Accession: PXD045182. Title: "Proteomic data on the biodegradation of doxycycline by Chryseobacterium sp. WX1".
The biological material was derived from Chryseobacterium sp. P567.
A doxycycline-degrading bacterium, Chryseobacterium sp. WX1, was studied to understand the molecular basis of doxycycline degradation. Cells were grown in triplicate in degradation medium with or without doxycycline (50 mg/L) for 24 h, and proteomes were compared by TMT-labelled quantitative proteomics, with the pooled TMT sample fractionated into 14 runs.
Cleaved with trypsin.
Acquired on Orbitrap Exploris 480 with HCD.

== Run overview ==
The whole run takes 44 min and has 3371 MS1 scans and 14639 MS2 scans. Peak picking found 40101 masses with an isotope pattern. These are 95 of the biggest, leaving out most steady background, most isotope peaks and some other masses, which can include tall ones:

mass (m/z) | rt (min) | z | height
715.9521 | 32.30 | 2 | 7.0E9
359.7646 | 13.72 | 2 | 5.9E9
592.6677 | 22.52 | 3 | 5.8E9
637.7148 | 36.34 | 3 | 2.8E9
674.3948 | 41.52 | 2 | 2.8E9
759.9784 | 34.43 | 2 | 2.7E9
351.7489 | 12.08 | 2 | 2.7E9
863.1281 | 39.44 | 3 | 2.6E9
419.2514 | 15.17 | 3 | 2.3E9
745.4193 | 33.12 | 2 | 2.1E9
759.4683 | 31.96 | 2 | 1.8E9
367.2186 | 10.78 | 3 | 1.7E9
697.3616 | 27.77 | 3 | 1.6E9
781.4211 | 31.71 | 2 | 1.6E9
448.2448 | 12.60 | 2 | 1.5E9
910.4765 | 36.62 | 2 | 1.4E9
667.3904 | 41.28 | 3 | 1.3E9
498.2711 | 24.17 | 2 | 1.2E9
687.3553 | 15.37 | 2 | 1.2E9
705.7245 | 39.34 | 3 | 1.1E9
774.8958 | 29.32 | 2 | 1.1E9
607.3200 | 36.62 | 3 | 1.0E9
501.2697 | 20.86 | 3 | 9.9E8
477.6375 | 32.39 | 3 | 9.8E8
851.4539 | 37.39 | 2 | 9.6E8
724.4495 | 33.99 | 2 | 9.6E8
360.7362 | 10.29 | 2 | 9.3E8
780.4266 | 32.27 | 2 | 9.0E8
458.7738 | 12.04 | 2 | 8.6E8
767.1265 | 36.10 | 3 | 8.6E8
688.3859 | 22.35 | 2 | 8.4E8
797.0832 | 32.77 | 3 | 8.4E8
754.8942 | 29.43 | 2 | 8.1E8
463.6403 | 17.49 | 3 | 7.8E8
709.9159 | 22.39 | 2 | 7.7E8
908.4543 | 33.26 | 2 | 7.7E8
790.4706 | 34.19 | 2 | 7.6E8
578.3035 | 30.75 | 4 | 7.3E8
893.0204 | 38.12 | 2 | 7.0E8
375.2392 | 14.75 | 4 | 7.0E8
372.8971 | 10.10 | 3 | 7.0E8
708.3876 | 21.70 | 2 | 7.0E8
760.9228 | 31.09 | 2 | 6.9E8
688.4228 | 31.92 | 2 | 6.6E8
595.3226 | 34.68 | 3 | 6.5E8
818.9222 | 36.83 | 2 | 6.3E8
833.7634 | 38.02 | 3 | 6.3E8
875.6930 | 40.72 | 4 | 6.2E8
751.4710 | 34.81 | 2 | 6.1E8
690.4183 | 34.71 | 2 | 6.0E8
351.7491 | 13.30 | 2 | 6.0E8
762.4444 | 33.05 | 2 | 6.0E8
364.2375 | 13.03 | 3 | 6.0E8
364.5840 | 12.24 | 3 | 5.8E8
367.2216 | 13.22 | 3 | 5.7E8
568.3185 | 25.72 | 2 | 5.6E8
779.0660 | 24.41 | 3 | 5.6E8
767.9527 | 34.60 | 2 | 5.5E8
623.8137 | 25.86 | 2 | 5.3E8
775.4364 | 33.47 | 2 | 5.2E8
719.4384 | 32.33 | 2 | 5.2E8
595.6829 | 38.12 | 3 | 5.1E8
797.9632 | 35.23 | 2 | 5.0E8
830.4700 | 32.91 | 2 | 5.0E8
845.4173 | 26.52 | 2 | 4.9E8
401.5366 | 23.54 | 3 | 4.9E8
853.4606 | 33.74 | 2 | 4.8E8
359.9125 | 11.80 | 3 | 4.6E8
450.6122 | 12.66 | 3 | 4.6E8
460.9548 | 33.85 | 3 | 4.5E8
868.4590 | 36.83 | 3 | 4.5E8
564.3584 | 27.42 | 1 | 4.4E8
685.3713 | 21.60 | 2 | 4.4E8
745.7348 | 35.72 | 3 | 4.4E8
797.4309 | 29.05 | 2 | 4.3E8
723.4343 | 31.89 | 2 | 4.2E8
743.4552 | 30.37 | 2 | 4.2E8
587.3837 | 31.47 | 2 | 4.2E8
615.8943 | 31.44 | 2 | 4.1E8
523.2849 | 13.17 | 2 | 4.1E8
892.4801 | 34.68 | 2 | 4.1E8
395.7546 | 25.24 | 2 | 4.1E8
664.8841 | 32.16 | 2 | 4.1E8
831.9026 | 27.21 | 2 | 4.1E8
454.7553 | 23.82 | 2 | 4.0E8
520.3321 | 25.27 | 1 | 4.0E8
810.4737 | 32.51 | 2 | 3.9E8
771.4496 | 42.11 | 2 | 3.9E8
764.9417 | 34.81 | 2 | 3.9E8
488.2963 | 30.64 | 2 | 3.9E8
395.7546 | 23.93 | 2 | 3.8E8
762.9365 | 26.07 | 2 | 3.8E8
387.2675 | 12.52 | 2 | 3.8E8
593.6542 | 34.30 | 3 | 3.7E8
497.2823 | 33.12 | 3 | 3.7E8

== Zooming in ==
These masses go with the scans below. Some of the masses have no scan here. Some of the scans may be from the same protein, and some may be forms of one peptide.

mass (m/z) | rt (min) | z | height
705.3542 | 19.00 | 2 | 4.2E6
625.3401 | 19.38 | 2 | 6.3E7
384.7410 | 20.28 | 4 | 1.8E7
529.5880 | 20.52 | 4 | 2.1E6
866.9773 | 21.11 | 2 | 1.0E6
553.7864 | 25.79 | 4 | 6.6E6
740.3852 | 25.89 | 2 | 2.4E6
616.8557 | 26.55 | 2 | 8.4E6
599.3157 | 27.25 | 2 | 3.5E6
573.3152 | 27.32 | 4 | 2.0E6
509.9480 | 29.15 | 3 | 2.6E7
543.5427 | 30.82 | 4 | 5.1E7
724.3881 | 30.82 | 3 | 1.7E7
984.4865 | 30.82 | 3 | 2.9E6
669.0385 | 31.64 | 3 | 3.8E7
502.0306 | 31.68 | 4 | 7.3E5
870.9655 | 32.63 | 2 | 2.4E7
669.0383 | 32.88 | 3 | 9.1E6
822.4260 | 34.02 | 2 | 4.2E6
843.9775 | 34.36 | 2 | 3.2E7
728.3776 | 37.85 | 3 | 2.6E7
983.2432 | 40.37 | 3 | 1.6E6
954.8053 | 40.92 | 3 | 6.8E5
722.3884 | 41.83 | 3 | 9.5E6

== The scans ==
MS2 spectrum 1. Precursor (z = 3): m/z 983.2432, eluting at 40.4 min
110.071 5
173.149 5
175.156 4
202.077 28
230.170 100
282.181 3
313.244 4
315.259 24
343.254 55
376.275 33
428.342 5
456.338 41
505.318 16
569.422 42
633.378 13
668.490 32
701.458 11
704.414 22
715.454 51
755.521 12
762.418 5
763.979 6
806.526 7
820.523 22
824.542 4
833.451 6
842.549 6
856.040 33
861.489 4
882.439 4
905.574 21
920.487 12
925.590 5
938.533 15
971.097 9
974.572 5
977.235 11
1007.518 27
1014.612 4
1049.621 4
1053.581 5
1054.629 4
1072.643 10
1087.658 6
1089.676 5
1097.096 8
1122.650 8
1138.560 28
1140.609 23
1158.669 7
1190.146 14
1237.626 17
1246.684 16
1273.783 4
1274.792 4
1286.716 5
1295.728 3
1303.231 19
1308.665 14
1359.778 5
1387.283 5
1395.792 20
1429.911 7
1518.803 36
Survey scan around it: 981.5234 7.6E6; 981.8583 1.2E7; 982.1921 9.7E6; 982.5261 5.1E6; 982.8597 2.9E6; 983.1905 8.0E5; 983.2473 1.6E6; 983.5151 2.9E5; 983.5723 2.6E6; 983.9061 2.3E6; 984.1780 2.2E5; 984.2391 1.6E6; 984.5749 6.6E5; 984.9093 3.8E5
Ranked matches: {"[TMT6plex]-IILVSSTEK[TMT6plex]PLAVMSSEAQEK[TMT6plex]": "90%"}
From: NADH:ubiquinone reductase (non-electrogenic) (EU348_06520, A0A411DKG1, Chryseobacterium indologenes)
Interpreted peaks:
* 376.275 = y1
* 505.318 = y2
* 633.378 = y3
* 704.414 = y4
* 833.451 = y5
* 920.487 = y6
* 1007.518 = y7
* 1138.560 = y8
* 1237.626 = y9
* 1308.665 = y10
* 1518.803 = y12
* 938.533 = y13++
* 1053.581 = y15++
* 1097.096 = y16++
* 1140.609 = y17++
* 1190.146 = y18++
* 1246.684 = y19++
* 1303.231 = y20++
* 343.254 = b1
* 456.338 = b2
* 569.422 = b3
* 668.490 = b4
* 755.521 = b5
* 842.549 = b6
* 1072.643 = b8
* 1429.911 = b9
* 715.454 = b9++
* 763.979 = b10++
* 820.523 = b11++
* 856.040 = b12++
* 905.574 = b13++
* 971.097 = b14++
* 1014.612 = b15++
* 1122.650 = b17++
* 1286.716 = b20++
* 824.542 = b6-H2O
* 925.590 = b7-H2O
* 1054.629 = b8-H2O
* 1049.621 = b16-NH3++
* 315.259 = a1
* 428.342 = a2
* 977.235 = p-H2O+++
* 282.181 = int. PLA
* 230.170 = whole tag

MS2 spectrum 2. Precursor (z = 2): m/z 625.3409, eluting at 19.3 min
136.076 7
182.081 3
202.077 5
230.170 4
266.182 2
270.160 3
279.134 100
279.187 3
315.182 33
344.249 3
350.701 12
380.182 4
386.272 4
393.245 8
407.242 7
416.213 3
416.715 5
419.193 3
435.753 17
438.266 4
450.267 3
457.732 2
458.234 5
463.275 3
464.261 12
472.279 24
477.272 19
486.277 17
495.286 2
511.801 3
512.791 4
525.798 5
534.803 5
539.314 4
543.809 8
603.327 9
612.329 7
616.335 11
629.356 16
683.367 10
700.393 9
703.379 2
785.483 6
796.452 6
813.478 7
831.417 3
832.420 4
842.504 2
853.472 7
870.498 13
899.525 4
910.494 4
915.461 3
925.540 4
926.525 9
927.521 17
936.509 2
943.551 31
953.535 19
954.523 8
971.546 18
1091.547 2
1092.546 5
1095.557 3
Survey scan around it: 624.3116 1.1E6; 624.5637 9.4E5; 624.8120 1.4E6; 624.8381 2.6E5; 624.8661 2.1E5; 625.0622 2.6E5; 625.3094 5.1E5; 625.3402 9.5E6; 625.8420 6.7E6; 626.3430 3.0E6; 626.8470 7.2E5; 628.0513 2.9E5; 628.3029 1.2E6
Ranked matches: {"[TMT6plex]-RQDAIGTPY": "99%"}
From: Glycine--tRNA ligase (glyQS, A0A1Z3W6S5, Chryseobacterium indologenes)
Interpreted peaks:
* 182.081 = y1
* 279.134 = y2
* 380.182 = y3
* 386.272 = b1
* 629.356 = b3
* 700.393 = b4
* 350.701 = b4++
* 813.478 = b5
* 407.242 = b5++
* 870.498 = b6
* 435.753 = b6++
* 971.546 = b7
* 486.277 = b7++
* 534.803 = b8++
* 419.193 = y4-H2O
* 612.329 = b3-NH3
* 683.367 = b4-NH3
* 796.452 = b5-NH3
* 853.472 = b6-NH3
* 953.535 = b7-H2O
* 954.523 = b7-NH3
* 477.272 = b7-H2O++
* 525.798 = b8-H2O++
* 785.483 = a5
* 842.504 = a6
* 943.551 = a7
* 616.335 = p-H2O++
* 136.076 = imm(Y)
* 230.170 = whole tag

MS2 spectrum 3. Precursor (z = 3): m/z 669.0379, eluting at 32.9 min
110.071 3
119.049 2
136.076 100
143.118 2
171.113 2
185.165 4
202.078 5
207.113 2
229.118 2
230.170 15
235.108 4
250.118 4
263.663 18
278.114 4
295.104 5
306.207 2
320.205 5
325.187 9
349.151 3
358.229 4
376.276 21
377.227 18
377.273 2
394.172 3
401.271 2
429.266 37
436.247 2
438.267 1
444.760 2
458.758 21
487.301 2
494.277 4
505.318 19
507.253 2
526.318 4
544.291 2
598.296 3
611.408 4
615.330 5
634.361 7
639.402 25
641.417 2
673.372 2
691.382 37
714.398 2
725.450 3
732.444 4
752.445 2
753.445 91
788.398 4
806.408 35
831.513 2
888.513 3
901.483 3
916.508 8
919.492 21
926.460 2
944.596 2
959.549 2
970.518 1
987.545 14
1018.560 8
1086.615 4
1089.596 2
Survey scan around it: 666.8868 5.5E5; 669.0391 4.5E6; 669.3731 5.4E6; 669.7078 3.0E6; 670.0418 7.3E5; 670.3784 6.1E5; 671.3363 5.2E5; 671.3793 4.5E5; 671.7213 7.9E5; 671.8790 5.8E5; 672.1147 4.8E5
Ranked matches: {"[TMT6plex]-GAAPINYAVIN[Deamidated]GEEK[TMT6plex]": "99%"}
From: Methionyl-tRNA formyltransferase (fmt, A0A411DK59, Chryseobacterium indologenes)
Interpreted peaks:
* 376.276 = y1
* 505.318 = y2
* 634.361 = y3
* 691.382 = y4
* 806.408 = y5
* 919.492 = y6
* 1018.560 = y7
* 1089.596 = y8
* 358.229 = b2
* 429.266 = b3
* 526.318 = b4
* 639.402 = b5
* 753.445 = b6
* 916.508 = b7
* 987.545 = b8
* 1086.615 = b9
* 673.372 = y4-H2O
* 788.398 = y5-H2O
* 901.483 = y6-H2O
* 970.518 = b8-NH3
* 401.271 = a3
* 611.408 = a5
* 725.450 = a6
* 888.513 = a7
* 959.549 = a8
* 143.118 = int. AV-CO
* 171.113 = int. AV
* 207.113 = int. YA-CO
* 229.118 = int. IN[Deamidated]
* 235.108 = int. YA
* 250.118 = int. NY-CO
* 278.114 = int. NY
* 325.187 = int. PIN
* 349.151 = int. NYA
* 136.076 = imm(Y)
* 230.170 = whole tag

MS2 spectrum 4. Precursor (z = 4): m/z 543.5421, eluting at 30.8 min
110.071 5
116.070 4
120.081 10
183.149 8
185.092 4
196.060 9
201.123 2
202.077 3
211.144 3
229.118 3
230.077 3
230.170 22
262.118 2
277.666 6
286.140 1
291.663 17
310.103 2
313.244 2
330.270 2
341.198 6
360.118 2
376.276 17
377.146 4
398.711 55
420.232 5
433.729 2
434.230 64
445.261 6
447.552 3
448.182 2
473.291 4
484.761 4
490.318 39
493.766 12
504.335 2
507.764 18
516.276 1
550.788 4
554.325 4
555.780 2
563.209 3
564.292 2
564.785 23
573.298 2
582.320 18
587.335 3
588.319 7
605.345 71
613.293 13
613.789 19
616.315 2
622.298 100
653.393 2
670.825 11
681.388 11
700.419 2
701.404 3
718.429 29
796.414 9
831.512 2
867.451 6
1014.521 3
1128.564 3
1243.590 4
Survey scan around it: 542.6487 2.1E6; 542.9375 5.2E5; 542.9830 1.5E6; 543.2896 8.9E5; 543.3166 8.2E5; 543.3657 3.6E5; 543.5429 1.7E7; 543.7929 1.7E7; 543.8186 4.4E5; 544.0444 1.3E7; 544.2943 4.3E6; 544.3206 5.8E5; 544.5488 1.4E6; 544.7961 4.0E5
Ranked matches: {"[TMT6plex]-ASGHVDAFNDPLIDNK[TMT6plex]": "99%"}
From: Glycine--tRNA ligase (glyQS, A0A1Z3W6S5, Chryseobacterium indologenes)
Interpreted peaks:
* 376.276 = y1
* 490.318 = y2
* 605.345 = y3
* 718.429 = y4
* 831.512 = y5
* 445.261 = b3
* 582.320 = b4
* 291.663 = b4++
* 681.388 = b5
* 341.198 = b5++
* 796.414 = b6
* 398.711 = b6++
* 867.451 = b7
* 434.230 = b7++
* 1014.521 = b8
* 507.764 = b8++
* 1128.564 = b9
* 564.785 = b9++
* 1243.590 = b10
* 622.298 = b10++
* 670.825 = b11++
* 473.291 = y2-NH3
* 587.335 = y3-H2O
* 588.319 = y3-NH3
* 700.419 = y4-H2O
* 701.404 = y4-NH3
* 555.780 = b9-H2O++
* 613.293 = b10-H2O++
* 613.789 = b10-NH3++
* 554.325 = a4
* 653.393 = a5
* 183.149 = int. PL-CO
* 201.123 = int. ID-CO
* 211.144 = int. PL
* 229.118 = int. ID
* 230.077 = int. ND
* 262.118 = int. FN
* 286.140 = int. VDA
* 377.146 = int. FND
* 448.182 = int. DAFN
* 110.071 = imm(H)
* 120.081 = imm(F)
* 230.170 = whole tag

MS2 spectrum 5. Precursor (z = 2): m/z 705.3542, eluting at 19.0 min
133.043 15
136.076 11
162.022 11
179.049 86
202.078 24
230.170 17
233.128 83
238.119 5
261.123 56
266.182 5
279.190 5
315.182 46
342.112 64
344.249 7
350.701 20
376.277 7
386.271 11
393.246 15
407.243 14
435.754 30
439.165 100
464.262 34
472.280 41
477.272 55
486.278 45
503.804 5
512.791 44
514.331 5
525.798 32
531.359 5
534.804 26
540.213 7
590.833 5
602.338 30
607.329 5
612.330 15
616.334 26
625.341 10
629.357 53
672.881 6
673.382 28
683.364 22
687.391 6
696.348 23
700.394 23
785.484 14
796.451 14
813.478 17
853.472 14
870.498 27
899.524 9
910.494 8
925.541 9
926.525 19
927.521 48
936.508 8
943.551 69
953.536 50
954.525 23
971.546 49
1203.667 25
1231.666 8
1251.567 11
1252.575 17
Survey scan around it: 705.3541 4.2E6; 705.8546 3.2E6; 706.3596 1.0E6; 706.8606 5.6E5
Against scan 2, this peptide measures about 160.03 Da heavier. Recurring here: that scan's b4, b5, b5++, b6, b6++, b7, b7++ and b8++. Shifted by that mass: that scan's y1 to 342.112 (y2 here), y2 to 439.165 (y3 here), y3 to 540.213 (y4 here).
Ranked matches: {"[TMT6plex]-RQDAIGTPYC[Carbamidomethyl]": "99%"}
From: Glycine--tRNA ligase (glyQS, A0A1Z3W6S5, Chryseobacterium indologenes)
Interpreted peaks:
* 179.049 = y1
* 342.112 = y2
* 439.165 = y3
* 540.213 = y4
* 386.271 = b1
* 514.331 = b2
* 629.357 = b3
* 700.394 = b4
* 813.478 = b5
* 407.243 = b5++
* 870.498 = b6
* 435.754 = b6++
* 971.546 = b7
* 486.278 = b7++
* 534.804 = b8++
* 1231.666 = b9
* 616.334 = b9++
* 612.330 = b3-NH3
* 683.364 = b4-NH3
* 796.451 = b5-NH3
* 853.472 = b6-NH3
* 953.536 = b7-H2O
* 954.525 = b7-NH3
* 477.272 = b7-H2O++
* 525.798 = b8-H2O++
* 607.329 = b9-H2O++
* 785.484 = a5
* 943.551 = a7
* 1203.667 = a9
* 696.348 = p-H2O++
* 233.128 = int. PY-CO
* 261.123 = int. PY
* 133.043 = imm(C(cam))
* 136.076 = imm(Y)
* 230.170 = whole tag

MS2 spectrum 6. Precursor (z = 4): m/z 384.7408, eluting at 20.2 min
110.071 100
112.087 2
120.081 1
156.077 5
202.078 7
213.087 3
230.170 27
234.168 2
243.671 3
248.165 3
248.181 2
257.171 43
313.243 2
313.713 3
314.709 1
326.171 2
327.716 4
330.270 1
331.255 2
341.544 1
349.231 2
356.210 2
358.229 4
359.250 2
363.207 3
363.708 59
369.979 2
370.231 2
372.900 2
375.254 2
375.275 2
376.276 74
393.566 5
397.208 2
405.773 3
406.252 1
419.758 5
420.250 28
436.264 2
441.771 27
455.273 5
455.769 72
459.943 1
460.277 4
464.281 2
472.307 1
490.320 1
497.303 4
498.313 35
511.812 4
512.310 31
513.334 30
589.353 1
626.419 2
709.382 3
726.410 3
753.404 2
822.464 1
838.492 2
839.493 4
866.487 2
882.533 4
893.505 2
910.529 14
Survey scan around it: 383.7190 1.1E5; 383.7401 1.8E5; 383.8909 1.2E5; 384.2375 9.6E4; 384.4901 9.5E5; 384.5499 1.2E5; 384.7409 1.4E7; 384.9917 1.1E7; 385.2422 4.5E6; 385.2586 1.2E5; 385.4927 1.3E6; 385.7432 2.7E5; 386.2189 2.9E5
Ranked matches: {"[TMT6plex]-QRPDLAIHK[TMT6plex]": "99%"}
From: NAD-dependent epimerase/dehydratase family protein (EU348_19700, A0A411DSD1, Chryseobacterium indologenes)
Interpreted peaks:
* 376.276 = y1
* 513.334 = y2
* 257.171 = y2++
* 626.419 = y3
* 313.713 = y3++
* 349.231 = y4++
* 405.773 = y5++
* 511.812 = y7++
* 341.544 = y7+++
* 358.229 = b1
* 726.410 = b4
* 363.708 = b4++
* 839.493 = b5
* 420.250 = b5++
* 910.529 = b6
* 455.769 = b6++
* 512.310 = b7++
* 359.250 = y1-NH3
* 497.303 = b2-NH3
* 709.382 = b4-NH3
* 822.464 = b5-NH3
* 893.505 = b6-NH3
* 882.533 = a6
* 213.087 = int. PD
* 326.171 = int. PDL
* 397.208 = int. PDLA
* 110.071 = imm(H)
* 112.087 = imm(R-NH3)
* 230.170 = whole tag

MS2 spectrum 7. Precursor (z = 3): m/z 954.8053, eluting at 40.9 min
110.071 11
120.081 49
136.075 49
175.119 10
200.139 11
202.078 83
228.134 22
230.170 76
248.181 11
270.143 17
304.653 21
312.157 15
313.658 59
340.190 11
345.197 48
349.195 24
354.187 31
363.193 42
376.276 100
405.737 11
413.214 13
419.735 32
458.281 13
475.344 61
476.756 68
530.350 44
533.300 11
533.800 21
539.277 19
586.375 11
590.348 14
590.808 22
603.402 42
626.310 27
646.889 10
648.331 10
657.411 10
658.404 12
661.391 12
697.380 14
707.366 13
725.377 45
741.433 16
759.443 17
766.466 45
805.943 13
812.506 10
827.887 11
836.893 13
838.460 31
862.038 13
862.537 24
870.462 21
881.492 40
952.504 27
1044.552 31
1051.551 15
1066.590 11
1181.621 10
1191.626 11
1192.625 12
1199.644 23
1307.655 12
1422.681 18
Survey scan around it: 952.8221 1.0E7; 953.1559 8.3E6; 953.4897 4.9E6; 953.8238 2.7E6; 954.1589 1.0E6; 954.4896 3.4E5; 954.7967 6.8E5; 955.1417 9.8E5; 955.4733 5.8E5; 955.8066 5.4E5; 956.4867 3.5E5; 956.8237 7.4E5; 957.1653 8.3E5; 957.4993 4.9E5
Ranked matches: {"[TMT6plex]-N[Deamidated]GHSVINIDN[Deamidated]FDNFYDYQVK[TMT6plex]": "70%", "[TMT6plex]-N[Deamidated]GHSVINIDNFDN[Deamidated]FYDYQVK[TMT6plex]": "25%"}
From: NAD-dependent epimerase/dehydratase family protein (EU348_19700, A0A411DSD1, Chryseobacterium indologenes)
Interpreted peaks, taking the likeliest candidate:
* 376.276 = y1
* 475.344 = y2
* 603.402 = y3
* 766.466 = y4
* 881.492 = y5
* 1044.552 = y6
* 1191.626 = y7
* 345.197 = b1
* 539.277 = b3
* 270.143 = b3++
* 626.310 = b4
* 313.658 = b4++
* 725.377 = b5
* 363.193 = b5++
* 838.460 = b6
* 419.735 = b6++
* 952.504 = b7
* 476.756 = b7++
* 533.300 = b8++
* 590.808 = b9++
* 648.331 = b10++
* 586.375 = y3-NH3
* 304.653 = b4-H2O++
* 707.366 = b5-H2O
* 354.187 = b5-H2O++
* 827.887 = b13-NH3++
* 697.380 = a5
* 200.139 = int. IN-CO
* 228.134 = int. IN
* 110.071 = imm(H)
* 120.081 = imm(F)
* 136.075 = imm(Y)
* 230.170 = whole tag
* 1192.625 = y7 isotope

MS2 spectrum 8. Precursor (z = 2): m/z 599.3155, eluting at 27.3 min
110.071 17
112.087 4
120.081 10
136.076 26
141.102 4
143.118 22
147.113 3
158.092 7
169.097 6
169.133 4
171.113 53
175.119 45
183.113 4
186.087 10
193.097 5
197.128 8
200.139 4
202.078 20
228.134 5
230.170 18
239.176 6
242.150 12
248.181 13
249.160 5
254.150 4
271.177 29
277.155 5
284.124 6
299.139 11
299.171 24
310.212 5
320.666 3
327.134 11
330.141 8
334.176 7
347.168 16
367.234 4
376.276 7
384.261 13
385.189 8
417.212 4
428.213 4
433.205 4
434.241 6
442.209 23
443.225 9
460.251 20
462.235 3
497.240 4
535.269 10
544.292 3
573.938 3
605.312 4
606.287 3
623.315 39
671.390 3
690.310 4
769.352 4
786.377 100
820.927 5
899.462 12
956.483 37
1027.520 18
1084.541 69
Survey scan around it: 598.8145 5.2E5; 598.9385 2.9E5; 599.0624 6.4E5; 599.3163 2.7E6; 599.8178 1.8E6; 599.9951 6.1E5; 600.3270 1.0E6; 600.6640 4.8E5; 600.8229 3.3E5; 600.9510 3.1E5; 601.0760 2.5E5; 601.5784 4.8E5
Ranked matches: {"IGAGIYYIGDR": "99%"}
From: a variant or close relative of TonB-dependent siderophore receptor (QX233_11430, A0AAJ1R350, Chryseobacterium gambrini)
Interpreted peaks:
* 175.119 = y1
* 347.168 = y3
* 460.251 = y4
* 623.315 = y5
* 786.377 = y6
* 899.462 = y7
* 956.483 = y8
* 1027.520 = y9
* 1084.541 = y10
* 171.113 = b2
* 242.150 = b3
* 299.171 = b4
* 158.092 = y1-NH3
* 330.141 = y3-NH3
* 443.225 = y4-NH3
* 606.287 = y5-NH3
* 769.352 = y6-NH3
* 143.118 = a2
* 271.177 = a4
* 186.087 = int. GAG
* 249.160 = int. IY-CO
* 277.155 = int. IY
* 299.139 = int. YY-CO
* 327.134 = int. YY
* 334.176 = int. GIY
* 497.240 = int. GIYY
* 112.087 = imm(R-NH3)
* 136.076 = imm(Y)

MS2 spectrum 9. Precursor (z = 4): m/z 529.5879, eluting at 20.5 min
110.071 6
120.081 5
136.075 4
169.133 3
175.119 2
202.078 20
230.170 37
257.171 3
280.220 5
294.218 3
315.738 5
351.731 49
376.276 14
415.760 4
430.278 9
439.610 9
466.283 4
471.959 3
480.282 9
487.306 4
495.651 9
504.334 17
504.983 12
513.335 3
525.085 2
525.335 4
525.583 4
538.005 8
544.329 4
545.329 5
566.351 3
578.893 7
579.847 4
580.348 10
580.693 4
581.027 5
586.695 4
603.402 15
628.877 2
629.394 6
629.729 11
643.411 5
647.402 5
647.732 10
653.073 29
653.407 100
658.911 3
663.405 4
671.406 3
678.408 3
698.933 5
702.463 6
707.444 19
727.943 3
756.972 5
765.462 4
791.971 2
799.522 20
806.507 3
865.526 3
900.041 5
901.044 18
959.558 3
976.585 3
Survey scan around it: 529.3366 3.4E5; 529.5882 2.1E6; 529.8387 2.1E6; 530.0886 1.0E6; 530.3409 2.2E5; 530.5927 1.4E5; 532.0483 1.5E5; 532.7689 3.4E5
Ranked matches: {"[TMT6plex]-K[TMT6plex]DQEK[TMT6plex]PVVQK[TMT6plex]": "99%"}
From: Beta-xylanase (AOB46_00435, A0A0N0IYK0, Chryseobacterium indologenes)
Interpreted peaks:
* 376.276 = y1
* 504.334 = y2
* 603.402 = y3
* 799.522 = y5
* 578.893 = y6++
* 643.411 = y7++
* 294.218 = b1++
* 351.731 = b2++
* 415.760 = b3++
* 959.558 = b4
* 480.282 = b4++
* 658.911 = b5++
* 439.610 = b5+++
* 707.444 = b6++
* 471.959 = b6+++
* 756.972 = b7++
* 504.983 = b7+++
* 806.507 = b8++
* 538.005 = b8+++
* 580.693 = b9+++
* 487.306 = y2-NH3
* 525.085 = p-H2O++++
* 525.335 = p-NH3++++
* 230.170 = whole tag
* 525.583 = p-NH3++++ isotope
* 581.027 = b9+++ isotope

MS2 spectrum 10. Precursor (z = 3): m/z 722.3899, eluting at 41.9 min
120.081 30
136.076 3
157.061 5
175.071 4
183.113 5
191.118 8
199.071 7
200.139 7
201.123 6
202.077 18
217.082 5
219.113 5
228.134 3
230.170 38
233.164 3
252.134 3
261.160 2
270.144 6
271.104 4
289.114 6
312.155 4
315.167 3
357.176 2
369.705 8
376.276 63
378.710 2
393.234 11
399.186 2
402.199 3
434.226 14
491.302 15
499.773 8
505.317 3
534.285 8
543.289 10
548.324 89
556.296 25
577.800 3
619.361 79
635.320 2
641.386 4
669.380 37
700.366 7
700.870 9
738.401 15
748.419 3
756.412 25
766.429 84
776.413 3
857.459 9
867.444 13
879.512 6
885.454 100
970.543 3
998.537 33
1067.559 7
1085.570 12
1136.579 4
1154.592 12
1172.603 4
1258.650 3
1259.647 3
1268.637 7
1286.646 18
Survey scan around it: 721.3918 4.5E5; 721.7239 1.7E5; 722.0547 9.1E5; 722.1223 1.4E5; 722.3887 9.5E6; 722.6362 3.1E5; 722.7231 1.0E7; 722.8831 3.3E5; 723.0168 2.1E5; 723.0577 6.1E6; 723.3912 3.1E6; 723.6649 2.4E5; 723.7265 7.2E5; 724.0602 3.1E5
Ranked matches: {"[TMT6plex]-YYISELSSNIFAGDK[TMT6plex]": "99%"}
From: TonB-dependent receptor (EU348_22185, A0A411DTJ3, Chryseobacterium indologenes)
Interpreted peaks:
* 376.276 = y1
* 491.302 = y2
* 548.324 = y3
* 619.361 = y4
* 766.429 = y5
* 879.512 = y6
* 393.234 = b1
* 556.296 = b2
* 669.380 = b3
* 756.412 = b4
* 885.454 = b5
* 998.537 = b6
* 1085.570 = b7
* 1172.603 = b8
* 1286.646 = b9
* 748.419 = y5-H2O
* 738.401 = b4-H2O
* 867.444 = b5-H2O
* 1067.559 = b7-H2O
* 1154.592 = b8-H2O
* 1268.637 = b9-H2O
* 641.386 = a3
* 857.459 = a5
* 970.543 = a6
* 1258.650 = a9
* 157.061 = int. SS-H2O
* 175.071 = int. SS
* 183.113 = int. IS-H2O
* 191.118 = int. FA-CO
* 199.071 = int. SE-H2O
* 200.139 = int. NI-CO
* 201.123 = int. IS
* 217.082 = int. SE
* 219.113 = int. FA
* 228.134 = int. NI
* 233.164 = int. IF-CO
* 261.160 = int. IF
* 271.104 = int. SSN-H2O
* 289.114 = int. SSN
* 315.167 = int. SNI
* 402.199 = int. LSSN
* 120.081 = imm(F)
* 136.076 = imm(Y)
* 230.170 = whole tag
* 1259.647 = a9 isotope

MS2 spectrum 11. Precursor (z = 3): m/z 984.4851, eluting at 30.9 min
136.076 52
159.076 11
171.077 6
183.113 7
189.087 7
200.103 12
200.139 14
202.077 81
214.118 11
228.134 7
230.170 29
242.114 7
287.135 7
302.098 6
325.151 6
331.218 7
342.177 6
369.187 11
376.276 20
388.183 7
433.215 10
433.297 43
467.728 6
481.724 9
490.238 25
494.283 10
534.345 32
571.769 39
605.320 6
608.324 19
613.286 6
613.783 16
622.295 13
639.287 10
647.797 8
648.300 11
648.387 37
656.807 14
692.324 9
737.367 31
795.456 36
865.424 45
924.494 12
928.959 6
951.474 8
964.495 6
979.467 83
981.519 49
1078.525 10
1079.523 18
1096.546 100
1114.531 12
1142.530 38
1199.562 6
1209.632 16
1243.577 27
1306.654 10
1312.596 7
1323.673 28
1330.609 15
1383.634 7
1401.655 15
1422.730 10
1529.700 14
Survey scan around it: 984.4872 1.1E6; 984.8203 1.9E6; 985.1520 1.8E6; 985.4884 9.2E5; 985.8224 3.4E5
Ranked matches: {"[TMT6plex]-TYNEQNYTSAQVNLN[Deamidated]GEFNTGK[TMT6plex]": "99%"}
From: TonB-dependent siderophore receptor (QX233_11430, A0AAJ1R350, Chryseobacterium gambrini)
Interpreted peaks:
* 376.276 = y1
* 433.297 = y2
* 534.345 = y3
* 648.387 = y4
* 795.456 = y5
* 924.494 = y6
* 981.519 = y7
* 1096.546 = y8
* 1209.632 = y9
* 605.320 = y9++
* 1323.673 = y10
* 1422.730 = y11
* 331.218 = b1
* 494.283 = b2
* 608.324 = b3
* 737.367 = b4
* 865.424 = b5
* 979.467 = b6
* 1142.530 = b7
* 1243.577 = b8
* 1330.609 = b9
* 1401.655 = b10
* 1529.700 = b11
* 964.495 = y7-NH3
* 1079.523 = y8-NH3
* 1306.654 = y10-NH3
* 1312.596 = b9-H2O
* 1383.634 = b10-H2O
* 951.474 = a6
* 1114.531 = a7
* 159.076 = int. SA
* 171.077 = int. TS-H2O
* 189.087 = int. TS
* 200.103 = int. AQ
* 200.139 = int. QV-CO
* 214.118 = int. VN
* 228.134 = int. QV
* 287.135 = int. SAQ
* 302.098 = int. N[Deamidated]GE
* 342.177 = int. QVN
* 388.183 = int. TSAQ
* 136.076 = imm(Y)
* 230.170 = whole tag

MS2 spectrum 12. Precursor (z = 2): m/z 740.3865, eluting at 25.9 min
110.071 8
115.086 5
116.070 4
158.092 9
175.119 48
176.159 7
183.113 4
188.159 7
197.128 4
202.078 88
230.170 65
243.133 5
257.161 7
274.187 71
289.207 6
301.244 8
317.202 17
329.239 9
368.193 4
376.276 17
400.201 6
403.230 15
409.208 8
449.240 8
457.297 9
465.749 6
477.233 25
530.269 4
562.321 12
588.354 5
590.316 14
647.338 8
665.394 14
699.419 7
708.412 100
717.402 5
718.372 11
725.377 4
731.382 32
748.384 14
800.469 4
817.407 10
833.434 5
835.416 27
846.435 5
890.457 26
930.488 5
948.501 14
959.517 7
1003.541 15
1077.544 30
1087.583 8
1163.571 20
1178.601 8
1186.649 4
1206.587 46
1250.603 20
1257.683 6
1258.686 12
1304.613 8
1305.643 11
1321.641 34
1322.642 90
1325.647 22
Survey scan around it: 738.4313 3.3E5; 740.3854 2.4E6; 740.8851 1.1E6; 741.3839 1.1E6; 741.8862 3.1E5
Ranked matches: {"[TMT6plex]-SC[Carbamidomethyl]IGTSLEEVR": "99%"}
From: 3-oxoacyl-[acyl-carrier-protein] synthase 1 (EU348_12945, A0A411DP12, Chryseobacterium indologenes)
Interpreted peaks:
* 175.119 = y1
* 274.187 = y2
* 403.230 = y3
* 833.434 = y7
* 890.457 = y8
* 1003.541 = y9
* 1163.571 = y10
* 317.202 = b1
* 477.233 = b2
* 590.316 = b3
* 647.338 = b4
* 748.384 = b5
* 835.416 = b6
* 948.501 = b7
* 1077.544 = b8
* 1206.587 = b9
* 158.092 = y1-NH3
* 257.161 = y2-NH3
* 817.407 = b6-H2O
* 930.488 = b7-H2O
* 289.207 = a1
* 449.240 = a2
* 562.321 = a3
* 731.382 = p-H2O++
* 243.133 = int. LE
* 230.170 = whole tag

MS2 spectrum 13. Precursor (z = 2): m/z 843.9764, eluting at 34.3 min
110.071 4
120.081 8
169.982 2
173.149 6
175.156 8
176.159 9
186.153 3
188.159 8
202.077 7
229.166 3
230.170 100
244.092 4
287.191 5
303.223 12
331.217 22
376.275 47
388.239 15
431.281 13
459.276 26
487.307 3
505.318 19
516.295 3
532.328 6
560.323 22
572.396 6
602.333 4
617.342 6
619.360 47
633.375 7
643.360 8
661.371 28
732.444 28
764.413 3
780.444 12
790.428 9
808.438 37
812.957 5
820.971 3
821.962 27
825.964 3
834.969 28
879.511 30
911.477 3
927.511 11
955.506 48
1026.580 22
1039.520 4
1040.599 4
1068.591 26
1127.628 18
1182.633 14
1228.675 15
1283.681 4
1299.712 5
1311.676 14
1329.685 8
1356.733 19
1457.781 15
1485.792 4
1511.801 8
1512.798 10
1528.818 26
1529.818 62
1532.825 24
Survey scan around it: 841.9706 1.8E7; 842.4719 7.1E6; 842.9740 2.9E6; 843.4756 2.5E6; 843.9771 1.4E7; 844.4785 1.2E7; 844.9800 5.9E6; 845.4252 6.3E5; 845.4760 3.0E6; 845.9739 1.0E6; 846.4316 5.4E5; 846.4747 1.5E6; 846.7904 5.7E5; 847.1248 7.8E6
Ranked matches: {"[TMT6plex]-TGATTFFINEK[TMT6plex]": "99%"}
From: Methionyl-tRNA formyltransferase (fmt, A0A411DK59, Chryseobacterium indologenes)
Interpreted peaks:
* 376.275 = y1
* 505.318 = y2
* 619.360 = y3
* 732.444 = y4
* 879.511 = y5
* 1026.580 = y6
* 1127.628 = y7
* 1228.675 = y8
* 1299.712 = y9
* 1356.733 = y10
* 331.217 = b1
* 388.239 = b2
* 459.276 = b3
* 560.323 = b4
* 661.371 = b5
* 808.438 = b6
* 955.506 = b7
* 1068.591 = b8
* 1182.633 = b9
* 1311.676 = b10
* 487.307 = y2-H2O
* 602.333 = y3-NH3
* 643.360 = b5-H2O
* 790.428 = b6-H2O
* 303.223 = a1
* 431.281 = a3
* 532.328 = a4
* 633.375 = a5
* 780.444 = a6
* 927.511 = a7
* 1040.599 = a8
* 1283.681 = a10
* 834.969 = p-H2O++
* 244.092 = int. NE
* 120.081 = imm(F)
* 230.170 = whole tag

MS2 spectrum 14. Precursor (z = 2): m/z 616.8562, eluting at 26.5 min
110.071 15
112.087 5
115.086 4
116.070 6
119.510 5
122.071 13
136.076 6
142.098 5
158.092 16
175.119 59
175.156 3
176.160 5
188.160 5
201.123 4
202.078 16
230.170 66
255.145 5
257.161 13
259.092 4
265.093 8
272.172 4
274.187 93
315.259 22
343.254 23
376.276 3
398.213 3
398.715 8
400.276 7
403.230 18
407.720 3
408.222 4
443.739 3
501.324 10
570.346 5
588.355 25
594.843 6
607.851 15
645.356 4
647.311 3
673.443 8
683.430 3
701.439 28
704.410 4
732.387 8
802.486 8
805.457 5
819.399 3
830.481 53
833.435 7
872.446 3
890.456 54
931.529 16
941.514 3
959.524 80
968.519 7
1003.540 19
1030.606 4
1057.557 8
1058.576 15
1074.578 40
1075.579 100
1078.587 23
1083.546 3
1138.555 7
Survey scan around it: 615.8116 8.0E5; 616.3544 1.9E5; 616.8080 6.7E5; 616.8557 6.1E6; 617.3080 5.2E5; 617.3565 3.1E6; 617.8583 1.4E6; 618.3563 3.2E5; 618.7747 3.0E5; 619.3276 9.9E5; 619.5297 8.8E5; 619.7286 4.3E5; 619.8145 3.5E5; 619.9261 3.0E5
Compared with scan 12, the neutral mass is about 247.06 Da lighter. Recurring here: scan 12's y1, y2, y3, y7 and y8. Moved by the same mass: that scan's b3 to 343.254 (b1 here), b4 to 400.276 (b2 here), b5 to 501.324 (b3 here), b6 to 588.355 (b4 here), b7 to 701.439 (b5 here).
Ranked matches: {"[TMT6plex]-IGTSLEEVR": "99%"}
From: 3-oxoacyl-[acyl-carrier-protein] synthase 1 (EU348_12945, A0A411DP12, Chryseobacterium indologenes)
Interpreted peaks:
* 175.119 = y1
* 274.187 = y2
* 403.230 = y3
* 645.356 = y5
* 732.387 = y6
* 833.435 = y7
* 890.456 = y8
* 343.254 = b1
* 400.276 = b2
* 501.324 = b3
* 588.355 = b4
* 701.439 = b5
* 830.481 = b6
* 959.524 = b7
* 158.092 = y1-NH3
* 257.161 = y2-NH3
* 872.446 = y8-H2O
* 570.346 = b4-H2O
* 683.430 = b5-H2O
* 941.514 = b7-H2O
* 315.259 = a1
* 673.443 = a5
* 802.486 = a6
* 931.529 = a7
* 607.851 = p-H2O++
* 201.123 = int. SL
* 259.092 = int. EE
* 112.087 = imm(R-NH3)
* 230.170 = whole tag

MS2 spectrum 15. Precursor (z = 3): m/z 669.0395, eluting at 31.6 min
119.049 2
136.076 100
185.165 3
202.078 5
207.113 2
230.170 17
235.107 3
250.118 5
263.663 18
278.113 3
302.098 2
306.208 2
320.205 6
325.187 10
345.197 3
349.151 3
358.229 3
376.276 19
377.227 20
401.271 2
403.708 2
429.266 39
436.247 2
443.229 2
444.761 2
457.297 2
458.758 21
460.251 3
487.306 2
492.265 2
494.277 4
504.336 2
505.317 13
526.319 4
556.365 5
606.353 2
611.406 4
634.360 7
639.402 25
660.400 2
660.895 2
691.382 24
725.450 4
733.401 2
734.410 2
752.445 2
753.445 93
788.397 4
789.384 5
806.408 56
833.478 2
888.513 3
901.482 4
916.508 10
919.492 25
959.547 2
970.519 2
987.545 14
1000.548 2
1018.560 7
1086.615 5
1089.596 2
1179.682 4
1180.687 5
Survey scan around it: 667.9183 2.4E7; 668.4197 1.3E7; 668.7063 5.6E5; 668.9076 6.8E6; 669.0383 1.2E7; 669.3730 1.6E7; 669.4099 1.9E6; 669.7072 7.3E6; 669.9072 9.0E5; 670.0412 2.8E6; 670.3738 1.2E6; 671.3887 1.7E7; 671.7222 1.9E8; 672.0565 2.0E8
The same precursor as scan 3. Shared peaks include that scan's y1, y2, y3, y4, y5, y6, y7 and y8.
Ranked matches: {"[TMT6plex]-GAAPINYAVIN[Deamidated]GEEK[TMT6plex]": "99%"}
From: Methionyl-tRNA formyltransferase (fmt, A0A411DK59, Chryseobacterium indologenes)
Interpreted peaks:
* 376.276 = y1
* 505.317 = y2
* 634.360 = y3
* 691.382 = y4
* 806.408 = y5
* 403.708 = y5++
* 919.492 = y6
* 460.251 = y6++
* 1018.560 = y7
* 1089.596 = y8
* 358.229 = b2
* 429.266 = b3
* 526.319 = b4
* 639.402 = b5
* 753.445 = b6
* 916.508 = b7
* 987.545 = b8
* 1086.615 = b9
* 487.306 = y2-H2O
* 788.397 = y5-H2O
* 789.384 = y5-NH3
* 901.482 = y6-H2O
* 1000.548 = y7-H2O
* 970.519 = b8-NH3
* 401.271 = a3
* 611.406 = a5
* 725.450 = a6
* 888.513 = a7
* 959.547 = a8
* 207.113 = int. YA-CO
* 235.107 = int. YA
* 250.118 = int. NY-CO
* 278.113 = int. NY
* 302.098 = int. N[Deamidated]GE
* 325.187 = int. PIN
* 349.151 = int. NYA
* 136.076 = imm(Y)
* 230.170 = whole tag

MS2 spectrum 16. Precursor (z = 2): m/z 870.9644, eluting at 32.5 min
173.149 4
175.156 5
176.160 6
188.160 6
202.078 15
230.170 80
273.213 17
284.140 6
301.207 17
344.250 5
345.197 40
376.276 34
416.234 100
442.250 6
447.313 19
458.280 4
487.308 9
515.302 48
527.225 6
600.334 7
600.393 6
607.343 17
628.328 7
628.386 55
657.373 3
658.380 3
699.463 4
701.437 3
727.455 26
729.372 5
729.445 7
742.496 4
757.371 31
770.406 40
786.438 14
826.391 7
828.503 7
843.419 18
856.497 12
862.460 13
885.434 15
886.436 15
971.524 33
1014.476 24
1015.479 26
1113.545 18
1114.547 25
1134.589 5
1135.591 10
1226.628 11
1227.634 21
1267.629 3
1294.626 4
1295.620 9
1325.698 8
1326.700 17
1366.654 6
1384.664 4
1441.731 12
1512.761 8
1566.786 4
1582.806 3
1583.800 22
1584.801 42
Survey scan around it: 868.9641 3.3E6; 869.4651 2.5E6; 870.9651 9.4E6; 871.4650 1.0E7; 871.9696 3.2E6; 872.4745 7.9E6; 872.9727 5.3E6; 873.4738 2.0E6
Ranked matches: {"[TMT6plex]-ADVLVEDYC[Carbamidomethyl]AK[TMT6plex]": "99%"}
From: Glycine--tRNA ligase (glyQS, A0A1Z3W6S5, Chryseobacterium indologenes)
Interpreted peaks:
* 376.276 = y1
* 447.313 = y2
* 607.343 = y3
* 770.406 = y4
* 885.434 = y5
* 1014.476 = y6
* 1113.545 = y7
* 1226.628 = y8
* 1325.698 = y9
* 301.207 = b1
* 416.234 = b2
* 515.302 = b3
* 628.386 = b4
* 727.455 = b5
* 856.497 = b6
* 971.524 = b7
* 1134.589 = b8
* 1294.626 = b9
* 273.213 = a1
* 487.308 = a3
* 600.393 = a4
* 699.463 = a5
* 828.503 = a6
* 862.460 = p-NH3++
* 230.170 = whole tag
* 886.436 = y5 isotope
* 1015.479 = y6 isotope

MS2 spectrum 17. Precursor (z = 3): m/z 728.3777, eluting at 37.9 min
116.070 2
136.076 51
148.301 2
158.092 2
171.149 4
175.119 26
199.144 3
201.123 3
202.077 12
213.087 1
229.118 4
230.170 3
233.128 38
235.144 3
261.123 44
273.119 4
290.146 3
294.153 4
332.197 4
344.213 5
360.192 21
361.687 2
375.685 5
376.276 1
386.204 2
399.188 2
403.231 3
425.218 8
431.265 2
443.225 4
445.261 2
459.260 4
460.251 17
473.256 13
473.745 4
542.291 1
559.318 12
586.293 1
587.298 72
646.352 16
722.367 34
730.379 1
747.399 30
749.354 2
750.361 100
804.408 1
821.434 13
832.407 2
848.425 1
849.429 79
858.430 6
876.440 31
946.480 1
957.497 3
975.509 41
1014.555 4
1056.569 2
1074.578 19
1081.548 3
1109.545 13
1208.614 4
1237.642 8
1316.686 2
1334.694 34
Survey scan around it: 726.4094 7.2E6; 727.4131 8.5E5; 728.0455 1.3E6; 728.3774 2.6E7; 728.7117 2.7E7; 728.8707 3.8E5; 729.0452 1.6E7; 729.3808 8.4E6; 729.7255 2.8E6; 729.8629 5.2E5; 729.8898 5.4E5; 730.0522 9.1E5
Ranked matches: {"[TMT6plex]-NENYVPYVVETSVGLDR": "99%"}
From: Glycine--tRNA ligase (glyQS, A0A1Z3W6S5, Chryseobacterium indologenes)
Interpreted peaks:
* 175.119 = y1
* 290.146 = y2
* 403.231 = y3
* 460.251 = y4
* 559.318 = y5
* 646.352 = y6
* 747.399 = y7
* 876.440 = y8
* 975.509 = y9
* 1074.578 = y10
* 1237.642 = y11
* 1334.694 = y12
* 344.213 = b1
* 473.256 = b2
* 587.298 = b3
* 750.361 = b4
* 849.429 = b5
* 946.480 = b6
* 1109.545 = b7
* 1208.614 = b8
* 158.092 = y1-NH3
* 273.119 = y2-NH3
* 386.204 = y3-NH3
* 443.225 = y4-NH3
* 542.291 = y5-NH3
* 730.379 = y7-NH3
* 858.430 = y8-H2O
* 957.497 = y9-H2O
* 1056.569 = y10-H2O
* 1316.686 = y12-H2O
* 832.407 = b5-NH3
* 445.261 = a2
* 821.434 = a5
* 1081.548 = a7
* 722.367 = p-H2O+++
* 171.149 = int. VV-CO
* 199.144 = int. VV
* 201.123 = int. VE-CO
* 229.118 = int. VE
* 233.128 = int. PY-CO
* 261.123 = int. PY
* 360.192 = int. YVP
* 459.260 = int. VPYV
* 136.076 = imm(Y)
* 230.170 = whole tag

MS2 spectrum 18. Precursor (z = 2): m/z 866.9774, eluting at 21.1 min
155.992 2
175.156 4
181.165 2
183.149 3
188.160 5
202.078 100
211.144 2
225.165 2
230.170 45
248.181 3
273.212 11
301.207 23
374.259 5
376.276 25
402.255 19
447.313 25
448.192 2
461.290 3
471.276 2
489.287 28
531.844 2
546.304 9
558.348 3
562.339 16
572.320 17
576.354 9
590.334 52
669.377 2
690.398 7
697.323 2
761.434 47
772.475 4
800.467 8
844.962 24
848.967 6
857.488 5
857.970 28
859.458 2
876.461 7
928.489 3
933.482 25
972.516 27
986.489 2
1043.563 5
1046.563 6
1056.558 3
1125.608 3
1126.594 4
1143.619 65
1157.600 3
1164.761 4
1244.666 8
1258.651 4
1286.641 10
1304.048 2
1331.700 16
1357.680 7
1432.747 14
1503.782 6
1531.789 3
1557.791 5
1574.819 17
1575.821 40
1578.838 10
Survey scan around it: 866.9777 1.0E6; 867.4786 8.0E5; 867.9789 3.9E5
Ranked matches: {"[TMT6plex]-ATSTPIGDANEAK[TMT6plex]": "99%"}
From: 3-oxoacyl-[acyl-carrier-protein] synthase 1 (EU348_12945, A0A411DP12, Chryseobacterium indologenes)
Interpreted peaks:
* 376.276 = y1
* 447.313 = y2
* 576.354 = y3
* 690.398 = y4
* 761.434 = y5
* 876.461 = y6
* 933.482 = y7
* 1046.563 = y8
* 1143.619 = y9
* 1244.666 = y10
* 1331.700 = y11
* 1432.747 = y12
* 301.207 = b1
* 402.255 = b2
* 489.287 = b3
* 590.334 = b4
* 800.467 = b6
* 857.488 = b7
* 972.516 = b8
* 1043.563 = b9
* 1157.600 = b10
* 1286.641 = b11
* 1357.680 = b12
* 558.348 = y3-H2O
* 1125.608 = y9-H2O
* 1126.594 = y9-NH3
* 471.276 = b3-H2O
* 669.377 = b5-H2O
* 273.212 = a1
* 374.259 = a2
* 461.290 = a3
* 562.339 = a4
* 772.475 = a6
* 1258.651 = a11
* 857.970 = p-H2O++
* 183.149 = int. PI-CO
* 211.144 = int. PI
* 230.170 = whole tag

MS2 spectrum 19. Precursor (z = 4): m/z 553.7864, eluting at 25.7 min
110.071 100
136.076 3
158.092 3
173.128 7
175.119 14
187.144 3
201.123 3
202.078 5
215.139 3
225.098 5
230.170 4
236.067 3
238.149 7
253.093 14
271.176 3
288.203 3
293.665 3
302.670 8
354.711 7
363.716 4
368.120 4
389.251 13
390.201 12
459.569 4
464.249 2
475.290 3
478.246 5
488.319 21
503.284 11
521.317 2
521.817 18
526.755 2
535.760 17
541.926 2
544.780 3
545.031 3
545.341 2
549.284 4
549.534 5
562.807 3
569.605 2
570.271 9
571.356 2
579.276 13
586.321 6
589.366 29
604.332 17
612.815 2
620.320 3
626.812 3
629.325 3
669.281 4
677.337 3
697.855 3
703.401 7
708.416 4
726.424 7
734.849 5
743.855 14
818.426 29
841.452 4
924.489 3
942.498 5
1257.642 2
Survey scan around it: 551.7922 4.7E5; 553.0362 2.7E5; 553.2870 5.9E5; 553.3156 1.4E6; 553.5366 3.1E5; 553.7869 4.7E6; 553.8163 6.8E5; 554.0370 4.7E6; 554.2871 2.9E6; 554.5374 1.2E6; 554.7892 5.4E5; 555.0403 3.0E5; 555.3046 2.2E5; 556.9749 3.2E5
Ranked matches: {"[TMT6plex]-C[Carbamidomethyl]ITVDHDSLTDHTVTIR": "99%"}
From: Glycine--tRNA ligase (glyQS, A0A1Z3W6S5, Chryseobacterium indologenes)
Interpreted peaks:
* 175.119 = y1
* 288.203 = y2
* 389.251 = y3
* 488.319 = y4
* 589.366 = y5
* 726.424 = y6
* 363.716 = y6++
* 841.452 = y7
* 942.498 = y8
* 1257.642 = y11
* 629.325 = y11++
* 697.855 = y12++
* 390.201 = b1
* 503.284 = b2
* 604.332 = b3
* 703.401 = b4
* 818.426 = b5
* 478.246 = b6++
* 535.760 = b7++
* 579.276 = b8++
* 743.855 = b11++
* 541.926 = b12+++
* 158.092 = y1-NH3
* 271.176 = y2-NH3
* 571.356 = y5-H2O
* 708.416 = y6-H2O
* 354.711 = y6-H2O++
* 924.489 = y8-H2O
* 562.807 = y10-H2O++
* 620.320 = y11-H2O++
* 586.321 = b3-H2O
* 526.755 = b7-H2O++
* 570.271 = b8-H2O++
* 626.812 = b9-H2O++
* 677.337 = b10-H2O++
* 734.849 = b11-H2O++
* 475.290 = a2
* 549.284 = p-H2O++++
* 549.534 = p-NH3++++
* 173.128 = int. TV-CO
* 187.144 = int. IT-CO
* 201.123 = int. TV
* 215.139 = int. IT
* 225.098 = int. DH-CO
* 253.093 = int. DH
* 368.120 = int. DHD
* 110.071 = imm(H)
* 230.170 = whole tag

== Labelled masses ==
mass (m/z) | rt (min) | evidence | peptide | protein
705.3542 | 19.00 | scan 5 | [TMT6plex]-RQDAIGTPYC[Carbamidomethyl] | glyQS
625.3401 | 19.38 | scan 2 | [TMT6plex]-RQDAIGTPY | glyQS
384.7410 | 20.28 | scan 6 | [TMT6plex]-QRPDLAIHK[TMT6plex] | NAD-dependent epimerase/dehydratase family protein (A0A411DSD1)
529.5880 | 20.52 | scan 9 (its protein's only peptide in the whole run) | [TMT6plex]-K[TMT6plex]DQEK[TMT6plex]PVVQK[TMT6plex] | Beta-xylanase (A0A0N0IYK0) (rests on one peptide)
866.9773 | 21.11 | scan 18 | [TMT6plex]-ATSTPIGDANEAK[TMT6plex] | 3-oxoacyl-[acyl-carrier-protein] synthase 1 (A0A411DP12)
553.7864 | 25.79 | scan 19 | [TMT6plex]-C[Carbamidomethyl]ITVDHDSLTDHTVTIR | glyQS
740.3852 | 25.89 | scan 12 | [TMT6plex]-SC[Carbamidomethyl]IGTSLEEVR | 3-oxoacyl-[acyl-carrier-protein] synthase 1 (A0A411DP12)
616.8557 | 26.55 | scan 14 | [TMT6plex]-IGTSLEEVR | 3-oxoacyl-[acyl-carrier-protein] synthase 1 (A0A411DP12)
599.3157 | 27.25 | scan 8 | IGAGIYYIGDR | a variant or close relative of TonB-dependent siderophore receptor (A0AAJ1R350)
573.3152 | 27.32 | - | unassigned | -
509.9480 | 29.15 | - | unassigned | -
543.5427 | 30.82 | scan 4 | [TMT6plex]-ASGHVDAFNDPLIDNK[TMT6plex] | glyQS
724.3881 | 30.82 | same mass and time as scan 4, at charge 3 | [TMT6plex]-ASGHVDAFNDPLIDNK[TMT6plex] | glyQS
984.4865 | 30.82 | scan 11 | [TMT6plex]-TYNEQNYTSAQVNLN[Deamidated]GEFNTGK[TMT6plex] | TonB-dependent siderophore receptor (A0AAJ1R350)
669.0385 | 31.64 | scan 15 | [TMT6plex]-GAAPINYAVIN[Deamidated]GEEK[TMT6plex] | fmt
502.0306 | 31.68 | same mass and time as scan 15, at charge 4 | [TMT6plex]-GAAPINYAVIN[Deamidated]GEEK[TMT6plex] | fmt
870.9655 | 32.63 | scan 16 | [TMT6plex]-ADVLVEDYC[Carbamidomethyl]AK[TMT6plex] | glyQS
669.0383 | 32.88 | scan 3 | [TMT6plex]-GAAPINYAVIN[Deamidated]GEEK[TMT6plex] | fmt
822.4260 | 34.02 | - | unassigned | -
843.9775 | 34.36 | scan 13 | [TMT6plex]-TGATTFFINEK[TMT6plex] | fmt
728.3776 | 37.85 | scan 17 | [TMT6plex]-NENYVPYVVETSVGLDR | glyQS
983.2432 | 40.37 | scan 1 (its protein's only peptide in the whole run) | [TMT6plex]-IILVSSTEK[TMT6plex]PLAVMSSEAQEK[TMT6plex] | NADH:ubiquinone reductase (non-electrogenic) (A0A411DKG1) (rests on one peptide)
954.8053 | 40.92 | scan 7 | [TMT6plex]-N[Deamidated]GHSVINIDN[Deamidated]FDNFYDYQVK[TMT6plex] (site uncertain) | NAD-dependent epimerase/dehydratase family protein (A0A411DSD1)
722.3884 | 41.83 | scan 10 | [TMT6plex]-YYISELSSNIFAGDK[TMT6plex] | TonB-dependent receptor (A0A411DTJ3)

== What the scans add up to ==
- Scans 2, 4, 5, 16, 17 and 19: 6 peptides of Glycine--tRNA ligase (glyQS, A0A1Z3W6S5, Chryseobacterium indologenes). These scans cover residues 79-94, 102-112, 363-379 and 456-481 of its 513 residues.
- Scans 3, 13 and 15: 2 peptides of Methionyl-tRNA formyltransferase (fmt, A0A411DK59, Chryseobacterium indologenes). These scans cover residues 118-143 of its 315 residues.
- Scans 6 and 7: 2 peptides of NAD-dependent epimerase/dehydratase family protein (EU348_19700, A0A411DSD1, Chryseobacterium indologenes). These scans cover residues 23-42 and 209-217 of its 342 residues.
- Scans 8 and 11: 2 peptides of TonB-dependent siderophore receptor (QX233_11430, A0AAJ1R350, Chryseobacterium gambrini) or of its close relatives.
- Scans 12, 14 and 18: 3 peptides of 3-oxoacyl-[acyl-carrier-protein] synthase 1 (EU348_12945, A0A411DP12, Chryseobacterium indologenes). These scans cover residues 14-24 and 301-313 of its 406 residues.